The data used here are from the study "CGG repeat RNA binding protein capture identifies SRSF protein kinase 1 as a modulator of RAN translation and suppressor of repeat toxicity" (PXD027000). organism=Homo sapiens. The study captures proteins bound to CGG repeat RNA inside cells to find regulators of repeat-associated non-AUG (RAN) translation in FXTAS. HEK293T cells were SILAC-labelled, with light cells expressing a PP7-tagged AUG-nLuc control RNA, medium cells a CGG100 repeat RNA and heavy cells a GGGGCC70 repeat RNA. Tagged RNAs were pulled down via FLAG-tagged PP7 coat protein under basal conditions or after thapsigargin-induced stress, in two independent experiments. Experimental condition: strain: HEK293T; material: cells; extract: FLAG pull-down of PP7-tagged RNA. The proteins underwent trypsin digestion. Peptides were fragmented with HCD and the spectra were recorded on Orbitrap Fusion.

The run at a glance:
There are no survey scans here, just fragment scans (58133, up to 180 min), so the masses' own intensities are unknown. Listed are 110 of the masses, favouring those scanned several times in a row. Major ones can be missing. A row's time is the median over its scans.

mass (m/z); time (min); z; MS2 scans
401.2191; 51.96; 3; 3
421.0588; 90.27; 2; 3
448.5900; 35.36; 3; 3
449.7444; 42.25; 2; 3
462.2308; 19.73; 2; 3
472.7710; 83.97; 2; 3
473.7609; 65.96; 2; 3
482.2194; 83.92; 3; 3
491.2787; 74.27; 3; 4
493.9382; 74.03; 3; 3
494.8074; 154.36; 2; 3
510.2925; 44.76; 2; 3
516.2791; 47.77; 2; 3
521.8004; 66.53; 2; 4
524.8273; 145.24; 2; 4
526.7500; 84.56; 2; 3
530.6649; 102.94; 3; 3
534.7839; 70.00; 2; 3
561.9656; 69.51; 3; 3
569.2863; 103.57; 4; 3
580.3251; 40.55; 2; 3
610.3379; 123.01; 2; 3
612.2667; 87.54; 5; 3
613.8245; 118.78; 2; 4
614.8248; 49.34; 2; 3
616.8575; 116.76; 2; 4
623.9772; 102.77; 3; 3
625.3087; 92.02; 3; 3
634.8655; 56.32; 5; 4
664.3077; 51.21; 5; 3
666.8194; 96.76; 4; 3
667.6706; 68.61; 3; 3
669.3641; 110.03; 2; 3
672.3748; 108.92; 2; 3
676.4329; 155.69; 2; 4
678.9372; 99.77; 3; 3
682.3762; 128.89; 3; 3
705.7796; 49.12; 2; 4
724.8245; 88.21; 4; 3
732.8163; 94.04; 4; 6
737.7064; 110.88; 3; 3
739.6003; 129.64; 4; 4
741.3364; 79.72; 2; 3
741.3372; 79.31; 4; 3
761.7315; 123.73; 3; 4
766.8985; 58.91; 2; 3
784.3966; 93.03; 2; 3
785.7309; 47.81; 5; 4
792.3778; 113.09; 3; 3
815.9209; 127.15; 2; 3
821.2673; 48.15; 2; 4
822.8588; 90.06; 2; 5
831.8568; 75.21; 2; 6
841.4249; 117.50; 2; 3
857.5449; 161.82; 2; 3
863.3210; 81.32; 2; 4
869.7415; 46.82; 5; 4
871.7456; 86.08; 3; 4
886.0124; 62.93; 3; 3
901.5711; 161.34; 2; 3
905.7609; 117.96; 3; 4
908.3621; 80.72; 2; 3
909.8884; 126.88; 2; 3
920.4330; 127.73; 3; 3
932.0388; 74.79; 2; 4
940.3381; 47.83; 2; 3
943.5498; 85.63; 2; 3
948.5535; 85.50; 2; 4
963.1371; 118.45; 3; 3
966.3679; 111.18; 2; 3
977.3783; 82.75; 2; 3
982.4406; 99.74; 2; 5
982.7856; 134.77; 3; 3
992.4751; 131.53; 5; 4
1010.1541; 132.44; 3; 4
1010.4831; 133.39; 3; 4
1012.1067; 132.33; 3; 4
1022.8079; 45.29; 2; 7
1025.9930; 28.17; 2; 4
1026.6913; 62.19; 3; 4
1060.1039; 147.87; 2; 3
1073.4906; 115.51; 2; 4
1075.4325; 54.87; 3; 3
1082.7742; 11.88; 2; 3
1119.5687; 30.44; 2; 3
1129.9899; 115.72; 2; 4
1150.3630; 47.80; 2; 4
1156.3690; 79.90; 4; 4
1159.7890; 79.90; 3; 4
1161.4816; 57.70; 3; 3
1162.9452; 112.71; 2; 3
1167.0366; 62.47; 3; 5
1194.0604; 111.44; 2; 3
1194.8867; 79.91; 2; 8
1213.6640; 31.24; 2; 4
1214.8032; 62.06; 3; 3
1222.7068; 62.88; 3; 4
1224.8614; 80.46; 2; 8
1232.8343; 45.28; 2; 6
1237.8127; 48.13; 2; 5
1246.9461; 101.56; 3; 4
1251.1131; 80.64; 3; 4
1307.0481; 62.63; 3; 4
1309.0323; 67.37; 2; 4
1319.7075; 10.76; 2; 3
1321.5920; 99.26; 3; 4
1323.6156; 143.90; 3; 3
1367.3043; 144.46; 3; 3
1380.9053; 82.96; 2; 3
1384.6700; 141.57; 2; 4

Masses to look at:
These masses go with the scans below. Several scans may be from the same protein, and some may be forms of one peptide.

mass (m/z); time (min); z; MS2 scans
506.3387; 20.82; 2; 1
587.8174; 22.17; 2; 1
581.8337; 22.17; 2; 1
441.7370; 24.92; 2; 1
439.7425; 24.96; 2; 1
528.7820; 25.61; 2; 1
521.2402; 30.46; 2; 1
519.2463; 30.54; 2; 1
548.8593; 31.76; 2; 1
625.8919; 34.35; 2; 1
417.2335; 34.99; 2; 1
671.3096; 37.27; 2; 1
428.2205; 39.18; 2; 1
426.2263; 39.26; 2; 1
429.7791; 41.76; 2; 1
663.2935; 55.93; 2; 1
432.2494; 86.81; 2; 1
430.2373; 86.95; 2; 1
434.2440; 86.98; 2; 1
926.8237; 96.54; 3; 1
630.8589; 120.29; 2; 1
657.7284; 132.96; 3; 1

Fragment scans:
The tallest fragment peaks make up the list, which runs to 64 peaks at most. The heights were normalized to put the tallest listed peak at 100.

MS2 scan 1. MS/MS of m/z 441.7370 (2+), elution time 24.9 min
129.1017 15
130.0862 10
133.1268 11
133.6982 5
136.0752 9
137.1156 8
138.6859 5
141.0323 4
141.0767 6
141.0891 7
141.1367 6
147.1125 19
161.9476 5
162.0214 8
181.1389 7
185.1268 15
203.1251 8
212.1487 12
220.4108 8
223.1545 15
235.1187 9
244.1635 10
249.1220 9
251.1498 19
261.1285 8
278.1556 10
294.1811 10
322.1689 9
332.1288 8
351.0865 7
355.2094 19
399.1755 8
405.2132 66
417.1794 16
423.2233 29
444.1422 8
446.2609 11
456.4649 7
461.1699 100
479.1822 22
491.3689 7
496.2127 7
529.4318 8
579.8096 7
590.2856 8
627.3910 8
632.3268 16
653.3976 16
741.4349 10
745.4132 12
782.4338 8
Match: HLGEPHGK(+8.01), moderate, 70%
From: Elongin-A (ELOA, Q14241), if the peptide is right
Assignments: 212.1487 is y2 +GK(+8.01), 446.2609 is y4 +PH, 632.3268 is y6 +GE, 745.4132 is y7 +L, 251.1498 is b2 +HL, 137.1156 is y1-H2O, 223.1545 is a2

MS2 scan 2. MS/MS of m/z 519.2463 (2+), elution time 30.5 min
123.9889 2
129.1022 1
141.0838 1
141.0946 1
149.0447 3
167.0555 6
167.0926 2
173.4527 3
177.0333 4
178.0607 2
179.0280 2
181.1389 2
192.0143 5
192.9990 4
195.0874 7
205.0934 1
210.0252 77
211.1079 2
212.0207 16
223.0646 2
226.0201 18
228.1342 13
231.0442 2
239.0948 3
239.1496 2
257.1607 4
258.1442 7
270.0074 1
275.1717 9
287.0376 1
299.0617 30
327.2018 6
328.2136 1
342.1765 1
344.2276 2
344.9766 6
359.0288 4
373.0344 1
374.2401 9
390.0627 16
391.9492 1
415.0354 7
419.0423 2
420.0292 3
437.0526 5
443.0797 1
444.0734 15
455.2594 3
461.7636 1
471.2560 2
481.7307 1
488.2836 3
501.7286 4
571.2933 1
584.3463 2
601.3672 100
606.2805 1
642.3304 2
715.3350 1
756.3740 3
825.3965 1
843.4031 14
Match: GHSNAFQDR(+6.02), strong, 85%
From: Elongin-A (ELOA, Q14241)
Assignments: 181.1389 is y1 +R(+6.02), 571.2933 is y4 +FQD, 642.3304 is y5 +A, 756.3740 is y6 +N, 843.4031 is y7 +S, 195.0874 is b2 +GH, 825.3965 is y7-H2O, 481.7307 is y8-H2O^2+, 167.0926 is a2

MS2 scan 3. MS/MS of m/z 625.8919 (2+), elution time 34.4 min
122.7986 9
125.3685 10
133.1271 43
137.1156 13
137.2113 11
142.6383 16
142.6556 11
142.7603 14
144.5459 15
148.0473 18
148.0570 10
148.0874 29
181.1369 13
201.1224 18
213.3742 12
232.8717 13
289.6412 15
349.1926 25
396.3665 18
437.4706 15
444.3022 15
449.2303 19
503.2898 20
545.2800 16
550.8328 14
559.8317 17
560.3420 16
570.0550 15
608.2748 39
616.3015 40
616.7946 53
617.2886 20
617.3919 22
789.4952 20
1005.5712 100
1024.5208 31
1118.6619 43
Match: K(+4.03)LSELER(+6.02)PHK(+4.03), moderate, 75%
From: Elongin-A (ELOA, Q14241), if the peptide is right
Assignments: 789.4952 is y6, 1005.5712 is y8 +SE, 503.2898 is y8^2+, 1118.6619 is y9 +L, 559.8317 is y9^2+, 550.8328 is b9^2+, 133.1271 is y1-H2O

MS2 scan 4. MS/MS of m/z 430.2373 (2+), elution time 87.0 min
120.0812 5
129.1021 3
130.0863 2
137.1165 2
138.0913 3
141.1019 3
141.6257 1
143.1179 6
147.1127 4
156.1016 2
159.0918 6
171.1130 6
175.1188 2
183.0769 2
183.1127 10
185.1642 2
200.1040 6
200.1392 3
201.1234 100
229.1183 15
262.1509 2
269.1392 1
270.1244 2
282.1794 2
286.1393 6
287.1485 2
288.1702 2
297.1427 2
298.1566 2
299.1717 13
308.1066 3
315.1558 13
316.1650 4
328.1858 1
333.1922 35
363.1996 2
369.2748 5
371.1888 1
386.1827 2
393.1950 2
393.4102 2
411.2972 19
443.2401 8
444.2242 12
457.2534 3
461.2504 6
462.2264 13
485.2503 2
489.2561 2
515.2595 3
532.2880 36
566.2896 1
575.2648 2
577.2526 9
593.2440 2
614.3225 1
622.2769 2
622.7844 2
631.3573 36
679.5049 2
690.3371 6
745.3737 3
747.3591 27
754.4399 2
Match: DLVAQWK, very strong, 98%
From: Elongin-A (ELOA, Q14241)
Assignments: 147.1127 is y1 +K, 333.1922 is y2 +W, 461.2504 is y3 +Q, 532.2880 is y4 +A, 631.3573 is y5 +V, 229.1183 is b2 +DL, 328.1858 is b3 +V, 129.1021 is y1-H2O, 130.0863 is y1-NH3, 316.1650 is y2-NH3, 443.2401 is y3-H2O, 444.2242 is y3-NH3, 515.2595 is y4-NH3, 201.1234 is a2, 143.1179 is internal VA-CO, 171.1130 is internal VA, 200.1040 is internal AQ, 299.1717 is internal VAQ, 386.1827 is internal AQW, 485.2503 is internal VAQW, 159.0918 is Imm-W

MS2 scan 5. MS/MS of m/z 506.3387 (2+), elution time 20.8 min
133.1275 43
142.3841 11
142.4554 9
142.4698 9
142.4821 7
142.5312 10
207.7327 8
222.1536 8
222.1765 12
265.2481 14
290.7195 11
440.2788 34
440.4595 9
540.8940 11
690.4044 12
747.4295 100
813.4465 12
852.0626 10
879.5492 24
Match: K(+4.03)K(+4.03)GPTAAQAK(+4.03), strong, 85%
From: Endothelial differentiation-related factor 1 (EDF1, O60869)
Assignments: 222.1765 is y2 +AK(+4.03), 690.4044 is y7, 747.4295 is y8 +G, 879.5492 is y9 +K(+4.03), 440.2788 is y9^2+, 265.2481 is b2 +K(+4.03)K(+4.03), 133.1275 is y1-H2O

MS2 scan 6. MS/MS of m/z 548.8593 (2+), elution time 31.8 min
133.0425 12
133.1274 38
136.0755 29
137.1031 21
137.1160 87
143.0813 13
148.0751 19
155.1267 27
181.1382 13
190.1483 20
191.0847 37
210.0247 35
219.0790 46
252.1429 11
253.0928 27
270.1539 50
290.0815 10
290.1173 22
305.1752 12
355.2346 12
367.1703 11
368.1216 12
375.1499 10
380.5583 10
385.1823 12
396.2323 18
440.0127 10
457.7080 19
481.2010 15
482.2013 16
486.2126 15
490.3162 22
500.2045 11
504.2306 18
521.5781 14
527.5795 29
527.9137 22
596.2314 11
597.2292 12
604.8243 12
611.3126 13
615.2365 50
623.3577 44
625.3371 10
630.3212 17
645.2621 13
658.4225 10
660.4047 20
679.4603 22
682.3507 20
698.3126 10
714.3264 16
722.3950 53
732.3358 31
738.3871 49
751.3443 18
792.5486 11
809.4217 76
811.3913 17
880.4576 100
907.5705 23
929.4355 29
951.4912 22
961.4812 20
Match: GK(+4.03)DIGK(+4.03)PIEK(+4.03), weak, 40%
From: Endothelial differentiation-related factor 1 (EDF1, O60869), if the peptide is right
Assignments: 490.3162 is y4, 679.4603 is y6 +GK(+4.03), 792.5486 is y7 +I, 907.5705 is y8 +D, 190.1483 is b2 +GK(+4.03), 305.1752 is b3 +D, 133.1274 is y1-H2O

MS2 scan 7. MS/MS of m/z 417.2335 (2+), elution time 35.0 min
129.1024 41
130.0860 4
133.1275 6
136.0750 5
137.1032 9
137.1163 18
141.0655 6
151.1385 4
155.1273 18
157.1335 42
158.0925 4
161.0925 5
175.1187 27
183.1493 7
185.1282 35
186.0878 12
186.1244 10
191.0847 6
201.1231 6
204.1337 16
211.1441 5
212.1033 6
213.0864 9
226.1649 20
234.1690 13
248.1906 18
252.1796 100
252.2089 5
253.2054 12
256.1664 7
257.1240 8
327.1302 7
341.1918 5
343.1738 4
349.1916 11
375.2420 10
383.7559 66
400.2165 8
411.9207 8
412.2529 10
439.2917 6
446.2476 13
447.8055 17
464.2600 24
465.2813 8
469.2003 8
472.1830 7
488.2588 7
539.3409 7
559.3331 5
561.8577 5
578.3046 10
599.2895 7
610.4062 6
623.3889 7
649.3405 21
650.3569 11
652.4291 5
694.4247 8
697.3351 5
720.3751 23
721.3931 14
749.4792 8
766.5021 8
Match: LAANPDPK(+8.01), very strong, 99%
From: Elongin-A (ELOA, Q14241)
Assignments: 155.1273 is y1 +K(+8.01), 252.1796 is y2 +P, 464.2600 is y4 +PD, 578.3046 is y5 +N, 649.3405 is y6 +A, 720.3751 is y7 +A, 185.1282 is b2 +LA, 256.1664 is b3 +A, 137.1163 is y1-H2O, 234.1690 is y2-H2O, 349.1916 is y3-H2O, 446.2476 is y4-H2O, 157.1335 is a2, 257.1240 is internal AAN, 327.1302 is internal NPD

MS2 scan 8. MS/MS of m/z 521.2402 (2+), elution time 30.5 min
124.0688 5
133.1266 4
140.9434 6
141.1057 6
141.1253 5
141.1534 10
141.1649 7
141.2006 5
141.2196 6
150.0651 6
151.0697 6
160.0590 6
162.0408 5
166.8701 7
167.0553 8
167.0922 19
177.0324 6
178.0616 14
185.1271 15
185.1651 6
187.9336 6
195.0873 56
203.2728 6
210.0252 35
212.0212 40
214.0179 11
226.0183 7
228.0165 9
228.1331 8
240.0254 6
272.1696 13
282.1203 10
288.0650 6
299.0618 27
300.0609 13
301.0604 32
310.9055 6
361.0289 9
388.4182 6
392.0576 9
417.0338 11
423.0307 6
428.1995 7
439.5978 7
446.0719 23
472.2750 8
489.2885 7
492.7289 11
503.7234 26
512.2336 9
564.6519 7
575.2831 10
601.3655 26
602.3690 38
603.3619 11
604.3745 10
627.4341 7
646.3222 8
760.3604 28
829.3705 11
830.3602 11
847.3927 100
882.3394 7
Compared with scan 2, this peptide measures about 3.99 Da heavier. The peaks in common include scan 2's b2. Shifted by that mass: scan 2's y1 to 185.1271, y4 to 575.2831, y5 to 646.3222, y6 to 760.3604, y7 to 847.3927.
Match: GHSNAFQDR(+10.01), very strong, 99%
From: Elongin-A (ELOA, Q14241)
Assignments: 185.1271 is y1 +R(+10.01), 575.2831 is y4 +FQD, 646.3222 is y5 +A, 760.3604 is y6 +N, 847.3927 is y7 +S, 492.7289 is y8^2+ +H, 195.0873 is b2 +GH, 282.1203 is b3 +S, 830.3602 is y7-NH3, 167.0922 is a2, 512.2336 is p-H2O^2+

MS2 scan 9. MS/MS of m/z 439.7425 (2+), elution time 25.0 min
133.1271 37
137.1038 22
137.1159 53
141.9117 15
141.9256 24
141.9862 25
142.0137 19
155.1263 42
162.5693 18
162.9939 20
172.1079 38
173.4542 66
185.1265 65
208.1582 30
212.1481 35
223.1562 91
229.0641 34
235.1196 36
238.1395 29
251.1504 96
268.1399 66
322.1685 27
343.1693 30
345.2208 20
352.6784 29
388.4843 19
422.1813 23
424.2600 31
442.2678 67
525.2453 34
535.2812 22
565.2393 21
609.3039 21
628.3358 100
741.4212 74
Match: HLGEPHGK(+4.03), very strong, 99%
From: Elongin-A (ELOA, Q14241)
Assignments: 208.1582 is y2 +GK(+4.03), 345.2208 is y3 +H, 442.2678 is y4 +P, 628.3358 is y6 +GE, 741.4212 is y7 +L, 251.1504 is b2 +HL, 133.1271 is y1-H2O, 424.2600 is y4-H2O, 223.1562 is a2

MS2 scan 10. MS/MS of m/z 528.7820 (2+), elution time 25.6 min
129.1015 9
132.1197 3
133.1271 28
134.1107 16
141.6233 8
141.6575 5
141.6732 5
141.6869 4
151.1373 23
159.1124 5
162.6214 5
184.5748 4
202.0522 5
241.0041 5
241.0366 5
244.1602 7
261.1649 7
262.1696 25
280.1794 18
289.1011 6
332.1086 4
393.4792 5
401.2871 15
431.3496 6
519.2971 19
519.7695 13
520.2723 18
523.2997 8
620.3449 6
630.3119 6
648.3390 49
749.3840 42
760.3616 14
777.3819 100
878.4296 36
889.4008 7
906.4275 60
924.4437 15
Match: R(+6.02)INEEEEK(+4.03), very strong, 99%
From: Protein SREK1IP1 (SREK1IP1, Q8N9Q2)
Assignments: 151.1373 is y1 +K(+4.03), 280.1794 is y2 +E, 519.2971 is b4, 648.3390 is b5 +E, 777.3819 is b6 +E, 906.4275 is b7 +E, 133.1271 is y1-H2O, 134.1107 is y1-NH3, 262.1696 is y2-H2O, 760.3616 is b6-NH3, 889.4008 is b7-NH3, 620.3449 is a5, 749.3840 is a6, 878.4296 is a7, 520.2723 is p-NH3^2+

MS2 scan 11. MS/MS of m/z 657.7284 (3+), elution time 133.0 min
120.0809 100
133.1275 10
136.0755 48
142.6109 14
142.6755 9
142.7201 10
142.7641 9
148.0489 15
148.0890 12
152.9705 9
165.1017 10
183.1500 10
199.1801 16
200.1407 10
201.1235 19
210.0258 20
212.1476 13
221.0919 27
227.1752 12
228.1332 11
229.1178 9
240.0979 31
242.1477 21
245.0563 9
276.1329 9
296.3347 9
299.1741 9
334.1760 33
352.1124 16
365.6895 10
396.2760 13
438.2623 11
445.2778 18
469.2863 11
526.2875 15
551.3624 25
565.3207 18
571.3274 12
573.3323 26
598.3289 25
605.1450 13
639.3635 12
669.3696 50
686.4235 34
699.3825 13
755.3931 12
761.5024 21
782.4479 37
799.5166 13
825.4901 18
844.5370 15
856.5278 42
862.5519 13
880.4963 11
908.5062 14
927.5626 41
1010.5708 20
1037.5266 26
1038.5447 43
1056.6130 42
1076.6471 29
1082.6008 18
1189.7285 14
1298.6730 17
Match: K(+8.01)LSTLPITVDILAETGVGK(+8.01), very strong, 99%
From: Elongin-A (ELOA, Q14241)
Assignments: 212.1476 is y2 +GK(+8.01), 469.2863 is y5 +TGV, 598.3289 is y6 +E, 669.3696 is y7 +A, 782.4479 is y8 +L, 1010.5708 is y10 +DI, 551.3624 is b5, 761.5024 is b7 +PI, 862.5519 is b8 +T, 1076.6471 is b10 +VD, 1189.7285 is b11 +I, 844.5370 is b8-H2O, 526.2875 is internal PITVD

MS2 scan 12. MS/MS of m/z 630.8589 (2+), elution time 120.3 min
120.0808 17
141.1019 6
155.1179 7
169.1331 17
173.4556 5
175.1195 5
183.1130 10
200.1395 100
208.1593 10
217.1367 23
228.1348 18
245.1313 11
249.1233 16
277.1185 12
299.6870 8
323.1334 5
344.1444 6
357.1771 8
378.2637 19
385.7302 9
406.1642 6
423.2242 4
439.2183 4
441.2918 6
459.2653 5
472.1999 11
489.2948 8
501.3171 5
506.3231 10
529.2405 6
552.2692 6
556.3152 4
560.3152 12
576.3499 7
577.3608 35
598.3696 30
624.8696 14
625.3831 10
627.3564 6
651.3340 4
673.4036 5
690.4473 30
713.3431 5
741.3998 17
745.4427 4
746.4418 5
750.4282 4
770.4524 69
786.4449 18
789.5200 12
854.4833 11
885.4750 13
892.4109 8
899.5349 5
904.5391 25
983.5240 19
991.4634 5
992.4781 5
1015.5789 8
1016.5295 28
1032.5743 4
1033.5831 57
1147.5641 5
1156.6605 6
Match: NIEDVIAQGIGK(+4.03), very strong, 99%
From: Large ribosomal subunit protein P2 (RPLP2, P05387)
Assignments: 208.1593 is y2 +GK(+4.03), 378.2637 is y4 +GI, 506.3231 is y5 +Q, 577.3608 is y6 +A, 690.4473 is y7 +I, 789.5200 is y8 +V, 904.5391 is y9 +D, 1033.5831 is y10 +E, 228.1348 is b2 +NI, 357.1771 is b3 +E, 472.1999 is b4 +D, 489.2948 is y5-NH3, 1015.5789 is y10-H2O, 200.1395 is a2, 344.1444 is internal EDV

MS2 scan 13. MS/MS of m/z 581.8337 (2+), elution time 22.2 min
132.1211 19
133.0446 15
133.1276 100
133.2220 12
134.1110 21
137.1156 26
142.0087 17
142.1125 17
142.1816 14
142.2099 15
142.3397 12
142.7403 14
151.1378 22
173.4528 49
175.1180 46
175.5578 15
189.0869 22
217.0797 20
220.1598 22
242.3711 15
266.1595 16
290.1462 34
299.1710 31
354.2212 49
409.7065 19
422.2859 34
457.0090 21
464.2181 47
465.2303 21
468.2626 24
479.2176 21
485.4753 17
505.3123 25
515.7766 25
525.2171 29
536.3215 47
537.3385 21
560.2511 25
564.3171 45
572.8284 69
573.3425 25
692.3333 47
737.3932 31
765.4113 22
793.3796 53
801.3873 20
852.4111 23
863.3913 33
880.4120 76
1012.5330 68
Match: R(+6.02)GEDVETSK(+4.03)K(+4.03), very strong, 99%
From: Endothelial differentiation-related factor 1 (EDF1, O60869)
Assignments: 151.1378 is y1 +K(+4.03), 464.2181 is b4, 692.3333 is b6 +VE, 793.3796 is b7 +T, 880.4120 is b8 +S, 1012.5330 is b9 +K(+4.03), 133.1276 is y1-H2O, 134.1110 is y1-NH3, 863.3913 is b8-NH3, 852.4111 is a8, 572.8284 is p-H2O^2+

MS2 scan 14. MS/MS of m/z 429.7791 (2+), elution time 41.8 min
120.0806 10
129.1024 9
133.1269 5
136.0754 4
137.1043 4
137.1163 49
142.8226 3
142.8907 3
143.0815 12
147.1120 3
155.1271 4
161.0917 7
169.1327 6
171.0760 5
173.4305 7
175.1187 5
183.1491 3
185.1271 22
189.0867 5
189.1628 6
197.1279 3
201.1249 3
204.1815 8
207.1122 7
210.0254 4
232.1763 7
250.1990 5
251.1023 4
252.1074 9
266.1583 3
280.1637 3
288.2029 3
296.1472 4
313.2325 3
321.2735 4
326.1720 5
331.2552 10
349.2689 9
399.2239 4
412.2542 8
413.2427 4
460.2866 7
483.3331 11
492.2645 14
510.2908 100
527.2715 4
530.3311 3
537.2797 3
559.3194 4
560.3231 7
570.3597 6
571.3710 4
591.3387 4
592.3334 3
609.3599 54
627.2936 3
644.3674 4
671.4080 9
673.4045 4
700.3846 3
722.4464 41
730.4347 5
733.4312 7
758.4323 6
Match: K(+8.01)LVPVER(+10.01), very strong, 99%
From: Elongin-A (ELOA, Q14241)
Assignments: 185.1271 is y1 +R(+10.01), 413.2427 is y3 +VE, 510.2908 is y4 +P, 609.3599 is y5 +V, 722.4464 is y6 +L, 250.1990 is b2 +K(+8.01)L, 349.2689 is b3 +V, 592.3334 is y5-NH3, 331.2552 is b3-H2O, 321.2735 is a3, 169.1327 is internal VP-CO, 197.1279 is internal VP, 326.1720 is internal PVE

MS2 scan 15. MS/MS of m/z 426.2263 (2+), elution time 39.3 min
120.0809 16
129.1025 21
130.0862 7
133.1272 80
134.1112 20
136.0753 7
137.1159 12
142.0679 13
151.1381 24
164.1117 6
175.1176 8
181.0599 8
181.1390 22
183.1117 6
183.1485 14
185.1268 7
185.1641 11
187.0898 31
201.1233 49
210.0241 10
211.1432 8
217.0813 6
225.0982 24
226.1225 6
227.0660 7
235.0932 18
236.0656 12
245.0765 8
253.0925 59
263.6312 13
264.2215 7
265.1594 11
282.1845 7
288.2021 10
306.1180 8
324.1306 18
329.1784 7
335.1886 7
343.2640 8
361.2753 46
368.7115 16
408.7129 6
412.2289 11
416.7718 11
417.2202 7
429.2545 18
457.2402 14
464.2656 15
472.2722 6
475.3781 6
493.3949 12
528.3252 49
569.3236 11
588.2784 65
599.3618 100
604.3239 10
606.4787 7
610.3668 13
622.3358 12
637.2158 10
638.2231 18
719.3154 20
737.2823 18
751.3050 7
Match: DHAVFTR(+6.02), very strong, 99%
From: DnaJ homolog subfamily A member 1 (DNAJA1, P31689)
Assignments: 181.1390 is y1 +R(+6.02), 282.1845 is y2 +T, 429.2545 is y3 +F, 528.3252 is y4 +V, 599.3618 is y5 +A, 368.7115 is y6^2+ +H, 253.0925 is b2 +DH, 324.1306 is b3 +A, 164.1117 is y1-NH3, 265.1594 is y2-NH3, 412.2289 is y3-NH3, 306.1180 is b3-H2O, 225.0982 is a2, 417.2202 is p-H2O^2+, 120.0809 is Imm-F

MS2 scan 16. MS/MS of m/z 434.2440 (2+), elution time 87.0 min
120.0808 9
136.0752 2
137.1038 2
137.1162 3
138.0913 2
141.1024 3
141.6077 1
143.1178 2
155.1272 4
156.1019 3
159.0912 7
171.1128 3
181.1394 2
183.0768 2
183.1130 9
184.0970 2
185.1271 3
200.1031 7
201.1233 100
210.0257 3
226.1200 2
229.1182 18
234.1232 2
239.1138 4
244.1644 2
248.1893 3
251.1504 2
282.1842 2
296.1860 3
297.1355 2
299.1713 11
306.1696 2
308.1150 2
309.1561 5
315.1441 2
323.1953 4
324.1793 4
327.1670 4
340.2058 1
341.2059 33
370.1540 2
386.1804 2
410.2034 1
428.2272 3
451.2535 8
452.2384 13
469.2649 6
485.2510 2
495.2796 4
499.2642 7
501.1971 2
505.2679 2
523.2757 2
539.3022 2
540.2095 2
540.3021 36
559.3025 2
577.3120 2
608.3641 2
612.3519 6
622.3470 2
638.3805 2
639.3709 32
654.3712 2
Against scan 4, this peptide measures about 8.01 Da heavier. Recurring here: scan 4's b2. Moved by the same mass: scan 4's y1 to 155.1272, y2 to 341.2059, y3 to 469.2649, y4 to 540.3021, y5 to 639.3709.
Match: DLVAQWK(+8.01), very strong, 99%
From: Elongin-A (ELOA, Q14241)
Assignments: 155.1272 is y1 +K(+8.01), 341.2059 is y2 +W, 469.2649 is y3 +Q, 540.3021 is y4 +A, 639.3709 is y5 +V, 229.1182 is b2 +DL, 137.1162 is y1-H2O, 323.1953 is y2-H2O, 324.1793 is y2-NH3, 451.2535 is y3-H2O, 452.2384 is y3-NH3, 523.2757 is y4-NH3, 622.3470 is y5-NH3, 201.1233 is a2, 143.1178 is internal VA-CO, 171.1128 is internal VA, 200.1031 is internal AQ, 299.1713 is internal VAQ, 315.1441 is internal QW, 386.1804 is internal AQW, 485.2510 is internal VAQW, 159.0912 is Imm-W

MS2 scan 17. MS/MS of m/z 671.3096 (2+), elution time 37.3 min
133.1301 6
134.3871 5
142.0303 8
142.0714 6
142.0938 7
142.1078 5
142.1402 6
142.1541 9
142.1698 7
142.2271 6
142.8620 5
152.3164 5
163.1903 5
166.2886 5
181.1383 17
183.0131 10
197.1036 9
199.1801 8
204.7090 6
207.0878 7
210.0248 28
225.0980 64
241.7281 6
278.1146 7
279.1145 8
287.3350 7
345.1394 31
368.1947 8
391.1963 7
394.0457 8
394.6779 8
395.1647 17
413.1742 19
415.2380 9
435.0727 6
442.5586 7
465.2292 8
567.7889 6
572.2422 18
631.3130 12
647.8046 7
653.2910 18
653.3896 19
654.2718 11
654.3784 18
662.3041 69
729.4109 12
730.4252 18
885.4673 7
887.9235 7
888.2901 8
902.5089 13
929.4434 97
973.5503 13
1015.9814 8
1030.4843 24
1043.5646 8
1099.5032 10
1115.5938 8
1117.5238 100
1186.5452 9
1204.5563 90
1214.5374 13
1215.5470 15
Match: HSSTPNSSEFSR(+6.02), very strong, 99%
From: Protein SREK1IP1 (SREK1IP1, Q8N9Q2)
Assignments: 181.1383 is y1 +R(+6.02), 415.2380 is y3 +FS, 631.3130 is y5 +SE, 929.4434 is y8 +PNS, 465.2292 is y8^2+, 1030.4843 is y9 +T, 1117.5238 is y10 +S, 1204.5563 is y11 +S, 225.0980 is b2 +HS, 413.1742 is b4 +ST, 1099.5032 is y10-H2O, 1186.5452 is y11-H2O, 207.0878 is b2-H2O, 395.1647 is b4-H2O, 572.2422 is b11-H2O^2+, 197.1036 is a2, 662.3041 is p-H2O^2+

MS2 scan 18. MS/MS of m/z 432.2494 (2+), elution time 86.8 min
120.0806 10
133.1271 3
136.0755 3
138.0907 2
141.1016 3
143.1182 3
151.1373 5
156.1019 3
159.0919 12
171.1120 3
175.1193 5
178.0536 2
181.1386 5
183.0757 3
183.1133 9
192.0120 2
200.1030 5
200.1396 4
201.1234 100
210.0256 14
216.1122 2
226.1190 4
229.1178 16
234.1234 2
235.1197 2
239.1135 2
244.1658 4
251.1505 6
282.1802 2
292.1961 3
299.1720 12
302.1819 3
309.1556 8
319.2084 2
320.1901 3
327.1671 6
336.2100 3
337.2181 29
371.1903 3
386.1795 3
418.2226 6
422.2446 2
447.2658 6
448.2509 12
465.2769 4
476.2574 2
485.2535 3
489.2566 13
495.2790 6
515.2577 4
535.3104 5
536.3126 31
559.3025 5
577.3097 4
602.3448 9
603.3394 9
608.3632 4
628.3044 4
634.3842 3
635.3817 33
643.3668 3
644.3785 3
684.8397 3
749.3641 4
Relative to scan 4, this peptide measures about 4.02 Da heavier. Shared peaks include scan 4's b2. Moved by the same mass: that scan's y1 to 151.1373, y2 to 337.2181, y3 to 465.2769, y4 to 536.3126, y5 to 635.3817.
Match: DLVAQWK(+4.03), very strong, 99%
From: Elongin-A (ELOA, Q14241)
Assignments: 151.1373 is y1 +K(+4.03), 337.2181 is y2 +W, 465.2769 is y3 +Q, 536.3126 is y4 +A, 635.3817 is y5 +V, 229.1178 is b2 +DL, 133.1271 is y1-H2O, 319.2084 is y2-H2O, 320.1901 is y2-NH3, 447.2658 is y3-H2O, 448.2509 is y3-NH3, 201.1234 is a2, 143.1182 is internal VA-CO, 171.1120 is internal VA, 200.1030 is internal AQ, 299.1720 is internal VAQ, 386.1795 is internal AQW, 485.2535 is internal VAQW, 159.0919 is Imm-W

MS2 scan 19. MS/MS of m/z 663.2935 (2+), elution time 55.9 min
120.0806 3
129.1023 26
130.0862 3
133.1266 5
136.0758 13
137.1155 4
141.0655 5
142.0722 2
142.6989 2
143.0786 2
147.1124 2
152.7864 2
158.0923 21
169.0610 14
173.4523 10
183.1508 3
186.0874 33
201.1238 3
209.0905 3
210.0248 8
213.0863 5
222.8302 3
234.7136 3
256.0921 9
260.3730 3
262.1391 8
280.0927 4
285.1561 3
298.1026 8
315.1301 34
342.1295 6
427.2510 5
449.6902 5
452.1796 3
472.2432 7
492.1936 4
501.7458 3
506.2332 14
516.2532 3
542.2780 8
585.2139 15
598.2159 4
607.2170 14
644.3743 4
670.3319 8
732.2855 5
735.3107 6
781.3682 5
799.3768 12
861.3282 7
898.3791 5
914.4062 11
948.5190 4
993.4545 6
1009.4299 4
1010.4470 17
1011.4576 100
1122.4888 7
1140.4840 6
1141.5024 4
Match: NAEPDEQDFEK(+4.03), very strong, 99%
From: Elongin-A (ELOA, Q14241)
Assignments: 427.2510 is y3 +FEK(+4.03), 542.2780 is y4 +D, 670.3319 is y5 +Q, 799.3768 is y6 +E, 914.4062 is y7 +D, 1011.4576 is y8 +P, 506.2332 is y8^2+, 186.0874 is b2 +NA, 315.1301 is b3 +E, 133.1266 is y1-H2O, 781.3682 is y6-H2O, 993.4545 is y8-H2O, 1122.4888 is y9-H2O, 169.0610 is b2-NH3, 298.1026 is b3-NH3, 158.0923 is a2, 213.0863 is internal PD, 342.1295 is internal EPD, 585.2139 is internal PDEQD, 732.2855 is internal PDEQDF, 120.0806 is Imm-F

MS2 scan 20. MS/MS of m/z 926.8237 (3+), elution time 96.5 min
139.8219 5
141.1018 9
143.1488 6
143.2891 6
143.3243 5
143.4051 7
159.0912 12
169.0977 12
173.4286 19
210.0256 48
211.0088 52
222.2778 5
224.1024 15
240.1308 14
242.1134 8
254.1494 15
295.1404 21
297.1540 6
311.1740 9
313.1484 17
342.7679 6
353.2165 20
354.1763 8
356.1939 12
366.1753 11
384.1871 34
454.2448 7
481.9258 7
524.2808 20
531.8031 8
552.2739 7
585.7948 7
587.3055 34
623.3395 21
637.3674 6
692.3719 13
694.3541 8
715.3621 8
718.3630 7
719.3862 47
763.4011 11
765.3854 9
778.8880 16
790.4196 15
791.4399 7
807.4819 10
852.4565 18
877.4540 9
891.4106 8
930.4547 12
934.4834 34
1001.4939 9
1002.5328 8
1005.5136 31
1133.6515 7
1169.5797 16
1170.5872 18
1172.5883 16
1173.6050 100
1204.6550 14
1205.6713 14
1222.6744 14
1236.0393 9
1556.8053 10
Match: LASVPAGGAVAVSAAPGSAAPAAGSAPAAAEEK(+4.03), weak, 60%
From: Large ribosomal subunit protein P2 (RPLP2, P05387), if the peptide is right
Assignments: 719.3862 is y7, 790.4196 is y8 +A, 877.4540 is y9 +S, 934.4834 is y10 +G, 1005.5136 is y11 +A, 1173.6050 is y13 +PA, 587.3055 is y13^2+, 778.8880 is y18^2+, 1222.6744 is b15, 254.1494 is b3-H2O, 353.2165 is b4-H2O, 1204.6550 is b15-H2O, 224.1024 is internal PGS-H2O, 242.1134 is internal PGS, 297.1540 is internal AAPG, 313.1484 is internal APGS, 354.1763 is internal PAGGA, 384.1871 is internal PGSAA

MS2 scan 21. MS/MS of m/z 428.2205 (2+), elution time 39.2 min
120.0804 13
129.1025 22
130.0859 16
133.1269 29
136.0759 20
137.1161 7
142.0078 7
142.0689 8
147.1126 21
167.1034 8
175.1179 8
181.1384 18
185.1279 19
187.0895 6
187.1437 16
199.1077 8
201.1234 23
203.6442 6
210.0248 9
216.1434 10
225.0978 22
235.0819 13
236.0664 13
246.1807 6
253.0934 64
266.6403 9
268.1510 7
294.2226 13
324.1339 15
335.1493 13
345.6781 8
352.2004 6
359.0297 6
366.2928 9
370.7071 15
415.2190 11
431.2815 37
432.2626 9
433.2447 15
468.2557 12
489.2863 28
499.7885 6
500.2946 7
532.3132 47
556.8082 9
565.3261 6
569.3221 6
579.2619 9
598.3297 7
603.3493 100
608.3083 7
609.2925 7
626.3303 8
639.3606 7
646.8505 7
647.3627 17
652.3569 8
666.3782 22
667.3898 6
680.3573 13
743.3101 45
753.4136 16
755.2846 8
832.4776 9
Against scan 15, the neutral mass is about 3.99 Da heavier. The peaks in common include that scan's b2 and b3. Moved by the same mass, divided by the ion's charge: that scan's y1 to 185.1279, y3 to 433.2447, y4 to 532.3132, y5 to 603.3493, y6^2+ to 370.7071.
Match: DHAVFTR(+10.01), very strong, 99%
From: DnaJ homolog subfamily A member 1 (DNAJA1, P31689)
Assignments: 185.1279 is y1 +R(+10.01), 433.2447 is y3 +FT, 532.3132 is y4 +V, 603.3493 is y5 +A, 370.7071 is y6^2+ +H, 253.0934 is b2 +DH, 324.1339 is b3 +A, 235.0819 is b2-H2O, 225.0978 is a2, 120.0804 is Imm-F

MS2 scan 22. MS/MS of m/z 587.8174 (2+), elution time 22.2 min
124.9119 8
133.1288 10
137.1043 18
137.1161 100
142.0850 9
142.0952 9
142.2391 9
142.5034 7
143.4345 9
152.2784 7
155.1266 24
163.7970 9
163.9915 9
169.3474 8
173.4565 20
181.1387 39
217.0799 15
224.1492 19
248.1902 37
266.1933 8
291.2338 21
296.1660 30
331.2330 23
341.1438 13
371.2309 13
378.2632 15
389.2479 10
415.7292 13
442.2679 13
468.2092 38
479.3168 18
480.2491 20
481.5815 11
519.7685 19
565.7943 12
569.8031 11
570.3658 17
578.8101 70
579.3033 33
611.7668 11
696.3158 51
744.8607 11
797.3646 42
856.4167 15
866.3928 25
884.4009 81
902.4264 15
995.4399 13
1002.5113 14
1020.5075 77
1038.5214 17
Match: R(+10.01)GEDVETSK(+8.01)K(+8.01), very strong, 99%
From: Endothelial differentiation-related factor 1 (EDF1, O60869)
Assignments: 155.1266 is y1 +K(+8.01), 291.2338 is y2 +K(+8.01), 378.2632 is y3 +S, 479.3168 is y4 +T, 468.2092 is b4, 696.3158 is b6 +VE, 797.3646 is b7 +T, 884.4009 is b8 +S, 1020.5075 is b9 +K(+8.01), 137.1161 is y1-H2O, 296.1660 is y5-NH3^2+, 866.3928 is b8-H2O, 1002.5113 is b9-H2O, 578.8101 is p-H2O^2+, 579.3033 is p-NH3^2+, 224.1492 is internal SK(+8.01)

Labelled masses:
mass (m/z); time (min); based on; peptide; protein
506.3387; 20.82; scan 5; K(+4.03)K(+4.03)GPTAAQAK(+4.03); EDF1
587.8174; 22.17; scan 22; R(+10.01)GEDVETSK(+8.01)K(+8.01); EDF1
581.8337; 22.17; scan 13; R(+6.02)GEDVETSK(+4.03)K(+4.03); EDF1
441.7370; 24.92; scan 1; HLGEPHGK(+8.01) (uncertain); ELOA, if the peptide is right
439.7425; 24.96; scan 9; HLGEPHGK(+4.03); ELOA
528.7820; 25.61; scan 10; R(+6.02)INEEEEK(+4.03); SREK1IP1
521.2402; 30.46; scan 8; GHSNAFQDR(+10.01); ELOA
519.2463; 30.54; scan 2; GHSNAFQDR(+6.02); ELOA
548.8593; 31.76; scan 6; GK(+4.03)DIGK(+4.03)PIEK(+4.03) (only a guess); EDF1, if the peptide is right
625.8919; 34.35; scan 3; K(+4.03)LSELER(+6.02)PHK(+4.03) (uncertain); ELOA, if the peptide is right
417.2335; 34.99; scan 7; LAANPDPK(+8.01); ELOA
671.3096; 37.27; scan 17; HSSTPNSSEFSR(+6.02); SREK1IP1
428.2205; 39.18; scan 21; DHAVFTR(+10.01); DNAJA1
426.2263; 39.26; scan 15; DHAVFTR(+6.02); DNAJA1
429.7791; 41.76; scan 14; K(+8.01)LVPVER(+10.01); ELOA
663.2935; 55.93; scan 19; NAEPDEQDFEK(+4.03); ELOA
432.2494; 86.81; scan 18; DLVAQWK(+4.03); ELOA
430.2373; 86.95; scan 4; DLVAQWK; ELOA
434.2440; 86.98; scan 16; DLVAQWK(+8.01); ELOA
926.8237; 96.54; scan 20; LASVPAGGAVAVSAAPGSAAPAAGSAPAAAEEK(+4.03) (uncertain); RPLP2, if the peptide is right
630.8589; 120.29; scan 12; NIEDVIAQGIGK(+4.03); RPLP2
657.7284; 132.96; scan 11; K(+8.01)LSTLPITVDILAETGVGK(+8.01); ELOA

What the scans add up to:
- Scans 2, 4, 7, 8, 9, 11, 14, 16, 18 and 19: 7 peptides of Elongin-A (ELOA, Q14241). These scans cover residues 17-24, 32-50, 67-91, 213-221 and 229-236 of its 772 residues. Scans 1 and 3 may belong here too.
- Scans 5, 13 and 22: 2 peptides of Endothelial differentiation-related factor 1 (EDF1, O60869). These scans cover residues 14-23 and 34-43 of its 148 residues. Scan 6 may belong here too.
- Scans 10 and 17: 2 peptides of Protein SREK1IP1 (SREK1IP1, Q8N9Q2). These scans cover residues 69-76 and 143-154 of its 155 residues.